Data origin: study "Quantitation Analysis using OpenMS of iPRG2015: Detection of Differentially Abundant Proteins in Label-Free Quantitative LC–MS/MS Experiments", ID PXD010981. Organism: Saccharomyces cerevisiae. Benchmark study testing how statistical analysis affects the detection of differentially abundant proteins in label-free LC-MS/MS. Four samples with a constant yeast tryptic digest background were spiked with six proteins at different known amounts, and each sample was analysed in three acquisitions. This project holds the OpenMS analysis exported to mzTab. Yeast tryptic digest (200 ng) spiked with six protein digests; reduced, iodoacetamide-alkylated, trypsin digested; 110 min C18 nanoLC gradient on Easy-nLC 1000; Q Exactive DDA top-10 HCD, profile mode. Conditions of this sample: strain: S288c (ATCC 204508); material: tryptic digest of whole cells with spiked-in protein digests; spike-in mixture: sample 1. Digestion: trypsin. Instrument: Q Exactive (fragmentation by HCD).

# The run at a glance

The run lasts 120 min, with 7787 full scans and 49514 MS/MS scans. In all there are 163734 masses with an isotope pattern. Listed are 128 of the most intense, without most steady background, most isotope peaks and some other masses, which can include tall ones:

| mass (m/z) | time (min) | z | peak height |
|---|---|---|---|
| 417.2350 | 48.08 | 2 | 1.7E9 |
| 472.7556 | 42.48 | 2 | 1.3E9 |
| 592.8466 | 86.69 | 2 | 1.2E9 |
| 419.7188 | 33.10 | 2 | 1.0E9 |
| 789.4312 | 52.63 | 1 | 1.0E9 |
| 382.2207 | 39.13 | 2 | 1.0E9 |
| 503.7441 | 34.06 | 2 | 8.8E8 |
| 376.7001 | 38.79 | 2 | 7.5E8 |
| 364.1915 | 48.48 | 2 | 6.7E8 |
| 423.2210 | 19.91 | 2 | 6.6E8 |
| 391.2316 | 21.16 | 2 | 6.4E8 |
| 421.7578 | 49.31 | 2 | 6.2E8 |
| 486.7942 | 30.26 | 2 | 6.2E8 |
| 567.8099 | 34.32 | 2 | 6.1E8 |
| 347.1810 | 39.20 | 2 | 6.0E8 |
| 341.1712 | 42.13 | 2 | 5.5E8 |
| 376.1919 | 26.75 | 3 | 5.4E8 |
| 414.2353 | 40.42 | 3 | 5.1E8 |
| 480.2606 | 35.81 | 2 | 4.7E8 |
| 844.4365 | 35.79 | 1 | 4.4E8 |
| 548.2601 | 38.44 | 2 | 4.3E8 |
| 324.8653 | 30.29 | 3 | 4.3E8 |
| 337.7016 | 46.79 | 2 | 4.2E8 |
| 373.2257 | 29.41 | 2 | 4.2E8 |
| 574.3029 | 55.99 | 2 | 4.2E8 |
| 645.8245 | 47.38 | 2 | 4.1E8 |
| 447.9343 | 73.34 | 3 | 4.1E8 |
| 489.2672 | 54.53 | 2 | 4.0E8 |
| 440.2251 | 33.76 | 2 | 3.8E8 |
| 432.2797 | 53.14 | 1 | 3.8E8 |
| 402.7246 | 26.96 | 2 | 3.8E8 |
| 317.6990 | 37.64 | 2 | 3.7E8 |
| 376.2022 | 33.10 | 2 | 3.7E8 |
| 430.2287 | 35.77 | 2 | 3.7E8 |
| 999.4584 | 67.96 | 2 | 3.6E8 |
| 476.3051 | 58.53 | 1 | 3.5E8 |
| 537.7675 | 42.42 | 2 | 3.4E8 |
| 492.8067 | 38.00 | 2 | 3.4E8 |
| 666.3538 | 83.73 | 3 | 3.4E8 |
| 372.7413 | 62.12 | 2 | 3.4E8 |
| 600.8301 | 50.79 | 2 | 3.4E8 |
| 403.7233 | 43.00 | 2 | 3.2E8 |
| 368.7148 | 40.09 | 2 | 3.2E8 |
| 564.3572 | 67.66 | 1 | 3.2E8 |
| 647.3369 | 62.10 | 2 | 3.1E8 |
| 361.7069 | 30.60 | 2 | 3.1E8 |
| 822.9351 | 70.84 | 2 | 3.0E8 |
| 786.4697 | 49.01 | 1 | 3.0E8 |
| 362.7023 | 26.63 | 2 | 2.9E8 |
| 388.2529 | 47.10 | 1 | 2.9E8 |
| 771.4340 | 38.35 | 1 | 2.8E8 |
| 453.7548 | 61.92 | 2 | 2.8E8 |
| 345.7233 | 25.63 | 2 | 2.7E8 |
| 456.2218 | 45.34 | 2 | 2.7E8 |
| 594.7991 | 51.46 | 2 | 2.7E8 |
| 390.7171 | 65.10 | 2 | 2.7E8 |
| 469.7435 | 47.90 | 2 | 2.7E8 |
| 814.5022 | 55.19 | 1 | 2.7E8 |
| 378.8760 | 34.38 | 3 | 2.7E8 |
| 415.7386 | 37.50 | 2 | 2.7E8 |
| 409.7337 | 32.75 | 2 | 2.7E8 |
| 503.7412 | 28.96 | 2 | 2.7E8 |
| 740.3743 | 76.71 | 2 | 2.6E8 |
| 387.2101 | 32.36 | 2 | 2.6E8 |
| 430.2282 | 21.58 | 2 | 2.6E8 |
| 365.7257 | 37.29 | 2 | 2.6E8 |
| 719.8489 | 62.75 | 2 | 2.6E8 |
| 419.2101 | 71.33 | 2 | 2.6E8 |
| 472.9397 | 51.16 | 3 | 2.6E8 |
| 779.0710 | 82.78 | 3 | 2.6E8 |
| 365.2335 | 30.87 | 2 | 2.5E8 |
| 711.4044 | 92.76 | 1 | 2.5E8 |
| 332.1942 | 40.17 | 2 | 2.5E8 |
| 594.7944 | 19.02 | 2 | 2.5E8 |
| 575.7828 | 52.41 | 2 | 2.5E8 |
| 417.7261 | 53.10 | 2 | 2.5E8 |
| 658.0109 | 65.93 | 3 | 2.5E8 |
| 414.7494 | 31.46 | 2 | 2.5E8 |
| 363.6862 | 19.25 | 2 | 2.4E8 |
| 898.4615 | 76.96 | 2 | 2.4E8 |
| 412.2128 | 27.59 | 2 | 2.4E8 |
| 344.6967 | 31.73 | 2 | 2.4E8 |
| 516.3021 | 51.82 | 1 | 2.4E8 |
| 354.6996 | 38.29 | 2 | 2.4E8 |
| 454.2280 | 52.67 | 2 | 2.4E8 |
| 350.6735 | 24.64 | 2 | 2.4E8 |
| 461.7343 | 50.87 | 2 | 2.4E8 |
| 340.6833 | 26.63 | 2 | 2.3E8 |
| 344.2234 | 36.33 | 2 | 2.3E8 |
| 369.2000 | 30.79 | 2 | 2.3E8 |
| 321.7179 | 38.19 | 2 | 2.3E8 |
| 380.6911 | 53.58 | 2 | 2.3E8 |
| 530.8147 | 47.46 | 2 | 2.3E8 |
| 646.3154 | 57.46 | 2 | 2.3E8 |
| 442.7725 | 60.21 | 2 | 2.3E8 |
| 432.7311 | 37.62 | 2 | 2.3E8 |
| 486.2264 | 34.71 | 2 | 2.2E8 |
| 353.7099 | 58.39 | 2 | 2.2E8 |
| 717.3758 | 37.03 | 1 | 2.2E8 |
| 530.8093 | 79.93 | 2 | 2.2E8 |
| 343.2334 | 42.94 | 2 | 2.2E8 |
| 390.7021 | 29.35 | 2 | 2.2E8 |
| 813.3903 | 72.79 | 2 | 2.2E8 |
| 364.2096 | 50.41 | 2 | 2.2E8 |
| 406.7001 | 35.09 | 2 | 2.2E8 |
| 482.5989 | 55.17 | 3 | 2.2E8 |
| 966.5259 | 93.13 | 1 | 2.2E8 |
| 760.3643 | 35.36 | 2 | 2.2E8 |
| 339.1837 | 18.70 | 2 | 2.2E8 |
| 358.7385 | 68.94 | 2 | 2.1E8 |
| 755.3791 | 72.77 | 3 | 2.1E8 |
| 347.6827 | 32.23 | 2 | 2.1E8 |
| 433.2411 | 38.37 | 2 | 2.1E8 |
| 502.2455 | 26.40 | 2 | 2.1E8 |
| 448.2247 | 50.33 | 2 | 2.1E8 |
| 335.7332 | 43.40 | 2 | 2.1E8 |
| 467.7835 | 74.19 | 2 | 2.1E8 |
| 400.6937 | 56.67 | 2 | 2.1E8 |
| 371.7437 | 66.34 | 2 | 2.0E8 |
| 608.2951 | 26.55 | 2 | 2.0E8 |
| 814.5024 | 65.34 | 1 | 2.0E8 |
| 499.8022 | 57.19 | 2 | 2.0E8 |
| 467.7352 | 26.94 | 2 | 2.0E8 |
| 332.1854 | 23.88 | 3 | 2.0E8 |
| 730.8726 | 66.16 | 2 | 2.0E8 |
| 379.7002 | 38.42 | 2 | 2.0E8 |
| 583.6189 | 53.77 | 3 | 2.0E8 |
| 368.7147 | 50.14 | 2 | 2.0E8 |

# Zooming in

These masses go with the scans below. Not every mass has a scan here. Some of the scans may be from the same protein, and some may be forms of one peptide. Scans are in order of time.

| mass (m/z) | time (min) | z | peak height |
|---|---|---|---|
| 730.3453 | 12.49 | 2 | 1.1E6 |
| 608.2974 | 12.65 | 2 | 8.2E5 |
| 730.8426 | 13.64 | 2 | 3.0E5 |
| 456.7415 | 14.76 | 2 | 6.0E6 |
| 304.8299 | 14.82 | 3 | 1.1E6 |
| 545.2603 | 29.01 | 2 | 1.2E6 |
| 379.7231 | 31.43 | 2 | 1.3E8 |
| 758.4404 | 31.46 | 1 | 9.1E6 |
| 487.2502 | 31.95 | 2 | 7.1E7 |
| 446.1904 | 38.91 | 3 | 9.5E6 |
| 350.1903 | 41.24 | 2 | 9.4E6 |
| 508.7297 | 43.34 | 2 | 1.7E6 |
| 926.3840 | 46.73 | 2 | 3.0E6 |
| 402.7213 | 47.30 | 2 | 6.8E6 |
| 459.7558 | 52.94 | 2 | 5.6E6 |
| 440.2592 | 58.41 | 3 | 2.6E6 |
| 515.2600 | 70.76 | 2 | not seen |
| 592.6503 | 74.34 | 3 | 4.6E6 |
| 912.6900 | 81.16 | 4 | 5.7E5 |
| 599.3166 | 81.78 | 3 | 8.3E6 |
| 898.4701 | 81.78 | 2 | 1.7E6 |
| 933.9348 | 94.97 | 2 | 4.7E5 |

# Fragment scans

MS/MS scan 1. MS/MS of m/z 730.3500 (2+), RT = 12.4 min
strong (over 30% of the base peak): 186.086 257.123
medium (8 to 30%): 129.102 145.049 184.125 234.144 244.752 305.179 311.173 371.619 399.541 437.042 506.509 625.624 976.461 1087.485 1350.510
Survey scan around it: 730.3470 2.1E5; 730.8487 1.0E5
Putative peptide: ANAVQNNNGNSAASK
Assignment confidence: 90%
Alternative assignments: n/a
Fragment ions:
* 129.102 = y(1)-H2O
* 186.086 = b(2)
* 234.144 = y(2)
* 257.123 = b(3)
* 305.179 = y(3)
* 1087.485 = y(11)-NH3

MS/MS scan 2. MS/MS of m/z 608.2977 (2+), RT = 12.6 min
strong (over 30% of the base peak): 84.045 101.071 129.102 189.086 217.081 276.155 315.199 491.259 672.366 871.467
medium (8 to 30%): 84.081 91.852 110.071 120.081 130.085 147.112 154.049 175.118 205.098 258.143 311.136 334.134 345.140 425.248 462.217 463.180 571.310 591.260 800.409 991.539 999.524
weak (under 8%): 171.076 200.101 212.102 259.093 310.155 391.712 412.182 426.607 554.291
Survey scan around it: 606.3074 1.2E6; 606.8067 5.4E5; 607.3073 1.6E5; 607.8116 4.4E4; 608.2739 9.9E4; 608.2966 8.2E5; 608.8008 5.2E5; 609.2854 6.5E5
Putative peptide: SEQAQTQQPAK
Assignment confidence: 99%
Alternative assignments: n/a
Fragment ions:
* 84.045 = immonium E-H2O
* 84.081 = immonium K-NH3
* 101.071 = immonium Q
* 129.102 = y(1)-H2O
* 130.085 = y(1)-NH3
* 147.112 = y(1)
* 189.086 = a(2)
* 200.101 = int QA
* 217.081 = b(2)
* 315.199 = y(3)
* 345.140 = b(3)
* 391.712 = y(7)-H2O(2+)
* 425.248 = y(4)-H2O
* 491.259 = y(9)-H2O(2+)
* 554.291 = y(5)-NH3
* 571.310 = y(5)
* 672.366 = y(6)
* 871.467 = y(8)
* 999.524 = y(9)

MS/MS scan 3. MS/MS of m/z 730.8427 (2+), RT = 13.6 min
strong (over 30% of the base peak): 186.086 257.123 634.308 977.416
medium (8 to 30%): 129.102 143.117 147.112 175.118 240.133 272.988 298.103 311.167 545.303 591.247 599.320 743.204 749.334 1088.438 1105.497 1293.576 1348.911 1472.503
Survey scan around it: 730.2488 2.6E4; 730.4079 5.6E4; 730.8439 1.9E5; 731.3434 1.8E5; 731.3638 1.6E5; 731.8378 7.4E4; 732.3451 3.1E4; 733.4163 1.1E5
Putative peptide: ANAVQNNN[Deamidated]GNSAASK
Assignment confidence: 95%
Alternative assignments: n/a
Fragment ions:
* 129.102 = y(1)-H2O
* 147.112 = y(1)
* 186.086 = b(2)
* 257.123 = b(3)
* 634.308 = y(7)
* 749.334 = y(8)
* 977.416 = y(10)
* 1088.438 = y(11)-NH3
* 1105.497 = y(11)

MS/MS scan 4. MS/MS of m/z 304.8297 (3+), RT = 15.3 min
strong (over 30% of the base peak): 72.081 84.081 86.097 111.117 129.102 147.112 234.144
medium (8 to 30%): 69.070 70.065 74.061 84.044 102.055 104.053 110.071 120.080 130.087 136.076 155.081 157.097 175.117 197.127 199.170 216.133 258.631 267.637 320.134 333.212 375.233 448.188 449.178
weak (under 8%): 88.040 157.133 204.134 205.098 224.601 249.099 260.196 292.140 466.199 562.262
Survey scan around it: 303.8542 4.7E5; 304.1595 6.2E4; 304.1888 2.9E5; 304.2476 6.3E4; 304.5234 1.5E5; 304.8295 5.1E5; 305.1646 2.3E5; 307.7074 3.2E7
Putative peptide: EAHEIVSK
Assignment confidence: 90%
Alternative assignments: n/a
Fragment ions:
* 72.081 = immonium V
* 74.061 = y(1)(2+)
* 84.044 = immonium E-H2O
* 84.081 = immonium K-NH3
* 86.097 = immonium L/I
* 102.055 = a(1)
* 110.071 = immonium H
* 129.102 = y(1)-H2O
* 130.087 = y(1)-NH3
* 147.112 = y(1)
* 216.133 = y(2)-H2O
* 234.144 = y(2)
* 320.134 = b(3)-H2O
* 333.212 = y(3)
* 449.178 = b(4)-H2O
* 562.262 = b(5)-H2O

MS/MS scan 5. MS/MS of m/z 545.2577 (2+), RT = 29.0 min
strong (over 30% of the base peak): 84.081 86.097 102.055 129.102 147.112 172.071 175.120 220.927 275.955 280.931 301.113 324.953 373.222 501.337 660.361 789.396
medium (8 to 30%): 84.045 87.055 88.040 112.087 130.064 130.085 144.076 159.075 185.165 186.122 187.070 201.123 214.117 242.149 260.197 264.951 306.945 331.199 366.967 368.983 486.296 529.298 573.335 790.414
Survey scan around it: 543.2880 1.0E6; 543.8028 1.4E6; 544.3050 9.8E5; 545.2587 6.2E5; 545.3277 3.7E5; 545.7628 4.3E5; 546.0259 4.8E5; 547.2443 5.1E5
Putative peptide: NGEESSLPTR
Assignment confidence: 90%
Alternative assignments: n/a
Fragment ions:
* 84.045 = immonium E-H2O
* 86.097 = immonium L/I
* 87.055 = a(1)
* 102.055 = immonium E
* 112.087 = immonium R-NH3
* 144.076 = a(2)
* 172.071 = b(2)
* 175.120 = y(1)
* 301.113 = b(3)
* 373.222 = y(3)
* 486.296 = y(4)
* 573.335 = y(5)
* 660.361 = y(6)
* 789.396 = y(7)

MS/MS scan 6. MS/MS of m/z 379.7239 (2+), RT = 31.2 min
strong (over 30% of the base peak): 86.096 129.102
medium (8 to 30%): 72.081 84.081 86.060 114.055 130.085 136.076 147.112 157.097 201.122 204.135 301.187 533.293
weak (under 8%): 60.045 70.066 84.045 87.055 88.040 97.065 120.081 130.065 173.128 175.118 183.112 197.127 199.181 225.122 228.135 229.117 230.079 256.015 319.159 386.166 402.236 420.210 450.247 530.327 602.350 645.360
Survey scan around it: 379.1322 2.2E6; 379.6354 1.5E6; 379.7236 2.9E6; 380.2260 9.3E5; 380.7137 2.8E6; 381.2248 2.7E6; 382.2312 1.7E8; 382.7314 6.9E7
Putative peptide: GVSITPGK
Assignment confidence: 98%
Alternative assignments: n/a
Fragment ions:
* 60.045 = immonium S
* 70.066 = immonium P
* 72.081 = immonium V
* 84.081 = immonium K-NH3
* 86.096 = immonium L/I
* 129.102 = a(2)
* 130.085 = y(1)-NH3
* 147.112 = y(1)
* 157.097 = b(2)
* 173.128 = int SI-CO
* 183.112 = int SI-H2O
* 201.122 = int SI
* 204.135 = y(2)
* 301.187 = y(3)
* 402.236 = y(4)
* 602.350 = y(6)
Looks chimeric with: GGILTDGK [z=2] - b(3) 228.135, y(3) 319.159, y(4) 420.210, y(5) 533.293

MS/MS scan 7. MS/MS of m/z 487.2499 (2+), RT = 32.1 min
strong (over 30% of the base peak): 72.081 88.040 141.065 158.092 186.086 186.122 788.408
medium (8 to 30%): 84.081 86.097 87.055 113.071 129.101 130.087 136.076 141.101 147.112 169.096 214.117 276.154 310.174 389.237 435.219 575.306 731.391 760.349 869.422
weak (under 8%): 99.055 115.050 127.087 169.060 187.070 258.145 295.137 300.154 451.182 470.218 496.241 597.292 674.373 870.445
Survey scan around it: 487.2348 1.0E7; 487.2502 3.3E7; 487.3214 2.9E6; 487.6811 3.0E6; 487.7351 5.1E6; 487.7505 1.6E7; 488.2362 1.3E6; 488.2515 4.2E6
Putative peptide: NAGGVGELEK
Assignment confidence: 99%
Alternative assignments: n/a
Fragment ions:
* 72.081 = immonium V
* 84.081 = immonium K-NH3
* 86.097 = immonium L/I
* 87.055 = a(1)
* 115.050 = int GG
* 129.101 = y(1)-H2O
* 130.087 = y(1)-NH3
* 147.112 = y(1)
* 158.092 = a(2)
* 169.060 = b(2)-NH3
* 186.086 = b(2)
* 187.070 = int GE
* 214.117 = int GGV
* 258.145 = y(2)-H2O
* 276.154 = y(2)
* 300.154 = int GEL
* 389.237 = y(3)
* 575.306 = y(5)
* 674.373 = y(6)
* 731.391 = y(7)
* 788.408 = y(8)

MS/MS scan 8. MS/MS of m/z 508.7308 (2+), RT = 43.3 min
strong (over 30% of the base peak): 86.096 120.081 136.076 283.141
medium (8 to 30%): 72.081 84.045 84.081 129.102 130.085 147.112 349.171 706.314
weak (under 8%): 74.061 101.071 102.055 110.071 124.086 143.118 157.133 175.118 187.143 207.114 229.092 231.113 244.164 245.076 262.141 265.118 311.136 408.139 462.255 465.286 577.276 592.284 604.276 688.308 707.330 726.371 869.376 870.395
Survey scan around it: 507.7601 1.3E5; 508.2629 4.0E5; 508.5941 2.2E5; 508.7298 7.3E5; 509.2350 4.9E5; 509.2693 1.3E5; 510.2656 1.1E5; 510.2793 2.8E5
Putative peptide: FYEDISDK
Assignment confidence: 99%
Alternative assignments: n/a
Fragment ions:
* 84.045 = immonium E-H2O
* 84.081 = immonium K-NH3
* 86.096 = immonium L/I
* 102.055 = immonium E
* 120.081 = immonium F
* 129.102 = y(1)-H2O
* 130.085 = y(1)-NH3
* 136.076 = immonium Y
* 147.112 = y(1)
* 245.076 = int ED
* 262.141 = y(2)
* 283.141 = a(2)
* 311.136 = b(2)
* 349.171 = y(3)
* 408.139 = int YED
* 462.255 = y(4)
* 577.276 = y(5)
* 688.308 = y(6)-H2O
* 706.314 = y(6)
* 869.376 = y(7)

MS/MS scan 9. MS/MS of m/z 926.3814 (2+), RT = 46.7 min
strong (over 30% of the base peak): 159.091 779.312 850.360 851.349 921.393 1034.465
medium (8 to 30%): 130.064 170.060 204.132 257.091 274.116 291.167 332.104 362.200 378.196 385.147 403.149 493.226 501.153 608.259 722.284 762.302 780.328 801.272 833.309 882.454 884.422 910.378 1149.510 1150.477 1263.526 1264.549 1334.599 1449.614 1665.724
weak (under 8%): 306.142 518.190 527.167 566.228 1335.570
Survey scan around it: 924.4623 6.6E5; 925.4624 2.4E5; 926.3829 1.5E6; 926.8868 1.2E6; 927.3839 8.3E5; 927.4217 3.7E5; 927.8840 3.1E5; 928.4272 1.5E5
Putative peptide: WSEDANDLAAGNDDSSGK
Assignment confidence: 99%
Alternative assignments: n/a
Fragment ions:
* 159.091 = immonium W
* 204.132 = y(2)
* 274.116 = b(2)
* 291.167 = y(3)
* 378.196 = y(4)
* 385.147 = b(3)-H2O
* 403.149 = int SEDA
* 493.226 = y(5)
* 518.190 = b(4)
* 608.259 = y(6)
* 722.284 = y(7)
* 762.302 = y(8)-NH3
* 779.312 = y(8)
* 801.272 = b(7)-NH3
* 850.360 = y(9)
* 921.393 = y(10)
* 1034.465 = y(11)
* 1149.510 = y(12)
* 1263.526 = y(13)
* 1334.599 = y(14)
* 1449.614 = y(15)

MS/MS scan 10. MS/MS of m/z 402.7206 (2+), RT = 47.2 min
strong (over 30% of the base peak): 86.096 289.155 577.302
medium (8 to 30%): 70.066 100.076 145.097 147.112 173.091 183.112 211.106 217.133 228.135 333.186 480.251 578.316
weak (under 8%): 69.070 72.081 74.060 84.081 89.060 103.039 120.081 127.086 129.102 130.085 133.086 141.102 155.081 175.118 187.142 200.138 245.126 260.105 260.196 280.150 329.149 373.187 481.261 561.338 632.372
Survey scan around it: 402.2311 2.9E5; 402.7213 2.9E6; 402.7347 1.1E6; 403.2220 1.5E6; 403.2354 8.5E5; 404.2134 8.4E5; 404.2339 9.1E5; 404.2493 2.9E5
Putative peptide: INPFTGR
Assignment confidence: 95%
Alternative assignments: n/a
Fragment ions:
* 70.066 = immonium P
* 74.060 = immonium T
* 86.096 = immonium L/I
* 120.081 = immonium F
* 175.118 = y(1)
* 200.138 = a(2)
* 211.106 = b(2)-NH3
* 217.133 = int PF-CO
* 228.135 = b(2)
* 245.126 = int PF
* 280.150 = y(5)-H2O(2+)
* 289.155 = y(5)(2+)
* 333.186 = y(3)
* 480.251 = y(4)
* 577.302 = y(5)

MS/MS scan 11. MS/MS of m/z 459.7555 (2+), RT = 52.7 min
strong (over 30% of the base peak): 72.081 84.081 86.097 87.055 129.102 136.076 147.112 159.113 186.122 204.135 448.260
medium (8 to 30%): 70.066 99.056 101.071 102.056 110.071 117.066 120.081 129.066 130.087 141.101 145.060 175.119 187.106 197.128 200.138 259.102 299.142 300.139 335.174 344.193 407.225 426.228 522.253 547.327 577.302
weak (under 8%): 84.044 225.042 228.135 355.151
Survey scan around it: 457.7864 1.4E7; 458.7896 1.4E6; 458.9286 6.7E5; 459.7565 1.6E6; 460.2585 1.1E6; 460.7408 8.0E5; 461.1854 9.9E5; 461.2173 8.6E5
Putative peptide: GSNLVLMGK
Assignment confidence: 99%
Alternative assignments: n/a
Fragment ions:
* 72.081 = immonium V
* 84.081 = immonium K-NH3
* 86.097 = immonium L/I
* 87.055 = immonium N
* 117.066 = a(2)
* 129.102 = y(1)-H2O
* 130.087 = y(1)-NH3
* 145.060 = b(2)
* 147.112 = y(1)
* 186.122 = y(2)-H2O
* 187.106 = y(2)-NH3
* 200.138 = int NL-CO
* 204.135 = y(2)
* 228.135 = int NL
* 259.102 = b(3)
* 335.174 = y(3)
* 448.260 = y(4)
* 547.327 = y(5)

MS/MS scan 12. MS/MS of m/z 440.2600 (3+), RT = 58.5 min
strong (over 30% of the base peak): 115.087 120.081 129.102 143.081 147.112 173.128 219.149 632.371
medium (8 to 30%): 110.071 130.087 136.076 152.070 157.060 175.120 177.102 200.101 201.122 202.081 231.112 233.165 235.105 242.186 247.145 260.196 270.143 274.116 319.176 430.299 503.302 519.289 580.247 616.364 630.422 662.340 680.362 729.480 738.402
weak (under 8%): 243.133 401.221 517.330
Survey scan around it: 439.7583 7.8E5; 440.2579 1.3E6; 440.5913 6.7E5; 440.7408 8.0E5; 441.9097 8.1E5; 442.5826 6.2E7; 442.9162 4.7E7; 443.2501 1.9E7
Putative peptide: SNLSSTVLELKK
Assignment confidence: 90%
Alternative assignments: n/a
Fragment ions:
* 129.102 = y(1)-H2O
* 130.087 = y(1)-NH3
* 147.112 = y(1)
* 202.081 = b(2)
* 517.330 = y(4)
* 616.364 = y(11)(2+)
* 630.422 = y(5)
* 729.480 = y(6)

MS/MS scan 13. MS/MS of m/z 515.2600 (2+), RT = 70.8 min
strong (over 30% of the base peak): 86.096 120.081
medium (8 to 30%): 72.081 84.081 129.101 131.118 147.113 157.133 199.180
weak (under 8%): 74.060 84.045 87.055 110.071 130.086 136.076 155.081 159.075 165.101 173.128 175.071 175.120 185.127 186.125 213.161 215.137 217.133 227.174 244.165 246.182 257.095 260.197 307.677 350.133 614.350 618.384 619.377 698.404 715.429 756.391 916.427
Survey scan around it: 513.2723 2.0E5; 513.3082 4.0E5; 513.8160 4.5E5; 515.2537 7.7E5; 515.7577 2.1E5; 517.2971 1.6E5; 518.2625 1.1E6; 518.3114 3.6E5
Putative peptide: IC[Carbamidomethyl]SDFFIK
Assignment confidence: 90%
Alternative assignments: n/a
Fragment ions:
* 84.081 = immonium K-NH3
* 86.096 = immonium L/I
* 120.081 = immonium F
* 129.101 = y(1)-H2O
* 130.086 = y(1)-NH3
* 147.113 = y(1)
* 260.197 = y(2)
* 350.133 = int SDF
* 756.391 = y(6)
* 916.427 = y(7)

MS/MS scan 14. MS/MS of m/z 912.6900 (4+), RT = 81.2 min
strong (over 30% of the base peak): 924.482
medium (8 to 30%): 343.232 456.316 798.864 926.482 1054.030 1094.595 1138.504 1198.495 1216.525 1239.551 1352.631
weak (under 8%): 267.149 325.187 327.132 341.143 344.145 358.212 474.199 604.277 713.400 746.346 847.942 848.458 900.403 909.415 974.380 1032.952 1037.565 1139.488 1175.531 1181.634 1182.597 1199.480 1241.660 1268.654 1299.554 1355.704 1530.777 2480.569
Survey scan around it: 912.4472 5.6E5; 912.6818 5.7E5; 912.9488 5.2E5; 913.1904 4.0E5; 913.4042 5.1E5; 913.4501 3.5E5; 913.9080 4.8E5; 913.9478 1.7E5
Putative peptide: ELESAAYDHAEPVQPEDAPQDIANDELKDIPVK at M+1
Assignment confidence: 55%
Alternative assignments: n/a
Fragment ions:
* 325.187 = int PVQ
* 341.143 = int PQD
* 343.232 = y(3)
* 456.316 = y(4)
* 746.346 = b(7)-H2O
* 847.942 = y(15)(2+)
* 1054.030 = y(19)(2+)
* 1138.504 = b(21)-NH3(2+)
* 1198.495 = b(11)-H2O
* 1216.525 = b(11)
* 1241.660 = y(11)

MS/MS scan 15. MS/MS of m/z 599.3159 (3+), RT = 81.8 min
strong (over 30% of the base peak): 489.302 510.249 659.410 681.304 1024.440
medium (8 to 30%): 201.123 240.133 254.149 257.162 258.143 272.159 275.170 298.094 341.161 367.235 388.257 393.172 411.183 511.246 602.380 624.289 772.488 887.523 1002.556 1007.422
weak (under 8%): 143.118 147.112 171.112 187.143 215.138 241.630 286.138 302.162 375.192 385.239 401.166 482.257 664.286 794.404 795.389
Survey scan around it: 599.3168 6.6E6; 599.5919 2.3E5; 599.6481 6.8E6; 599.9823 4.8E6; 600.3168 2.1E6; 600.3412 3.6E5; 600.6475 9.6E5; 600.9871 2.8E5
Putative peptide: HC[Carbamidomethyl]LVNGLDDIGITLQK
Assignment confidence: 99%
Alternative assignments: n/a
Fragment ions:
* 143.118 = int GL-CO
* 147.112 = y(1)
* 171.112 = int GL
* 187.143 = int IT-CO
* 215.138 = int IT
* 254.149 = int GIT-H2O
* 257.162 = y(2)-H2O
* 258.143 = y(2)-NH3
* 272.159 = int GIT
* 275.170 = y(2)
* 286.138 = int GLD
* 298.094 = b(2)
* 341.161 = b(6)(2+)
* 388.257 = y(3)
* 393.172 = b(3)-H2O
* 401.166 = int GLDD
* 411.183 = b(3)
* 482.257 = a(4)
* 489.302 = y(4)
* 510.249 = b(4)
* 602.380 = y(5)
* 624.289 = b(5)
* 659.410 = y(6)
* 664.286 = b(6)-NH3
* 681.304 = b(6)
* 772.488 = y(7)
* 794.404 = b(7)
* 887.523 = y(8)
* 1002.556 = y(9)
* 1007.422 = b(9)-NH3
* 1024.440 = b(9)

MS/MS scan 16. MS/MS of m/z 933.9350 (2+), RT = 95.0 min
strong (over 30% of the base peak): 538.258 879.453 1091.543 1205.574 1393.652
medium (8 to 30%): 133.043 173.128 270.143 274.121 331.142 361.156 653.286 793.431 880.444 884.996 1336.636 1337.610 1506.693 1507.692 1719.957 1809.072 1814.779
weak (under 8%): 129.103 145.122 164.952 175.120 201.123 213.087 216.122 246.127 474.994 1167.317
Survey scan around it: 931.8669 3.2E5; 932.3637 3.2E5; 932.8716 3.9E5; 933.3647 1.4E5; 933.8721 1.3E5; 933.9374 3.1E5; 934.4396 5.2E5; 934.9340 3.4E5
Putative peptide: SIC[Carbamidomethyl]LGMNPDILDAYER
Assignment confidence: 99%
Alternative assignments: n/a
Fragment ions:
* 133.043 = immonium C(cam)
* 173.128 = a(2)
* 175.120 = y(1)
* 201.123 = b(2)
* 213.087 = int PD
* 246.127 = int IC[Carbamidomethyl]-CO
* 274.121 = int IC[Carbamidomethyl]
* 331.142 = int C[Carbamidomethyl]LG
* 361.156 = b(3)
* 538.258 = y(4)
* 653.286 = y(5)
* 879.453 = y(7)
* 1091.543 = y(9)
* 1205.574 = y(10)
* 1336.636 = y(11)
* 1393.652 = y(12)

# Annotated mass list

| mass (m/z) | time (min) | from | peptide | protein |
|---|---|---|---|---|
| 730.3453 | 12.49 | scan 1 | ANAVQNNNGNSAASK | SRP21 |
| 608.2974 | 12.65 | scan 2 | SEQAQTQQPAK | MIC10 |
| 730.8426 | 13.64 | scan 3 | ANAVQNNN[Deamidated]GNSAASK | SRP21 |
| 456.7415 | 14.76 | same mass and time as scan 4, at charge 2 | EAHEIVSK | VMA10 |
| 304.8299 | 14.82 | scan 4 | EAHEIVSK | VMA10 |
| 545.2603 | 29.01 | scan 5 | NGEESSLPTR | ROT2 |
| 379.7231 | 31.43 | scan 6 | GVSITPGK | SRP21 |
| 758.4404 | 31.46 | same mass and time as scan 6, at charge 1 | GVSITPGK | SRP21 |
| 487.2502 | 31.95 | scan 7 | NAGGVGELEK | VMA10 |
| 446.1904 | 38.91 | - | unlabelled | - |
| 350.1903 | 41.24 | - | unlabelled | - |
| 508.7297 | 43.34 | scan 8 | FYEDISDK | PHA2 |
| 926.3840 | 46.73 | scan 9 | WSEDANDLAAGNDDSSGK | RFA2 |
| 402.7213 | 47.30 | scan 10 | INPFTGR | PRP43 |
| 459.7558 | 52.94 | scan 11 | GSNLVLMGK | CIR1 |
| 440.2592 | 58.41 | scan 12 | SNLSSTVLELKK | PRP43 |
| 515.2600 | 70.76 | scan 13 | IC[Carbamidomethyl]SDFFIK | CDC9 |
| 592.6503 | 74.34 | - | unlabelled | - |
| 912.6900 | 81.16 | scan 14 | ELESAAYDHAEPVQPEDAPQDIANDELKDIPVK at M+1 (uncertain) | LEU1, if the peptide is right |
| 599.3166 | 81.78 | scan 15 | HC[Carbamidomethyl]LVNGLDDIGITLQK | LEU1 |
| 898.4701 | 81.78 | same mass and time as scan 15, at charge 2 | HC[Carbamidomethyl]LVNGLDDIGITLQK | LEU1 |
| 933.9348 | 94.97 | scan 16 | SIC[Carbamidomethyl]LGMNPDILDAYER | LEU1 |

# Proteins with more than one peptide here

- Scans 1, 3 and 6: 2 peptides of Signal recognition particle subunit SRP21 (SRP21, P32342). These scans cover residues 75-82 and 141-155 of its 167 residues.
- Scans 4 and 7: 2 peptides of V-type proton ATPase subunit G (VMA10, P48836). These scans cover residues 16-23 and 61-70 of its 114 residues.
- Scans 10 and 12: 2 peptides of Pre-mRNA-splicing factor ATP-dependent RNA helicase PRP43 (PRP43, P53131). These scans cover residues 71-77 and 460-471 of its 767 residues.
- Scans 15 and 16: 2 peptides of 3-isopropylmalate dehydratase (LEU1, P07264). These scans cover residues 422-437 and 717-732 of its 779 residues. Scan 14 may belong here too.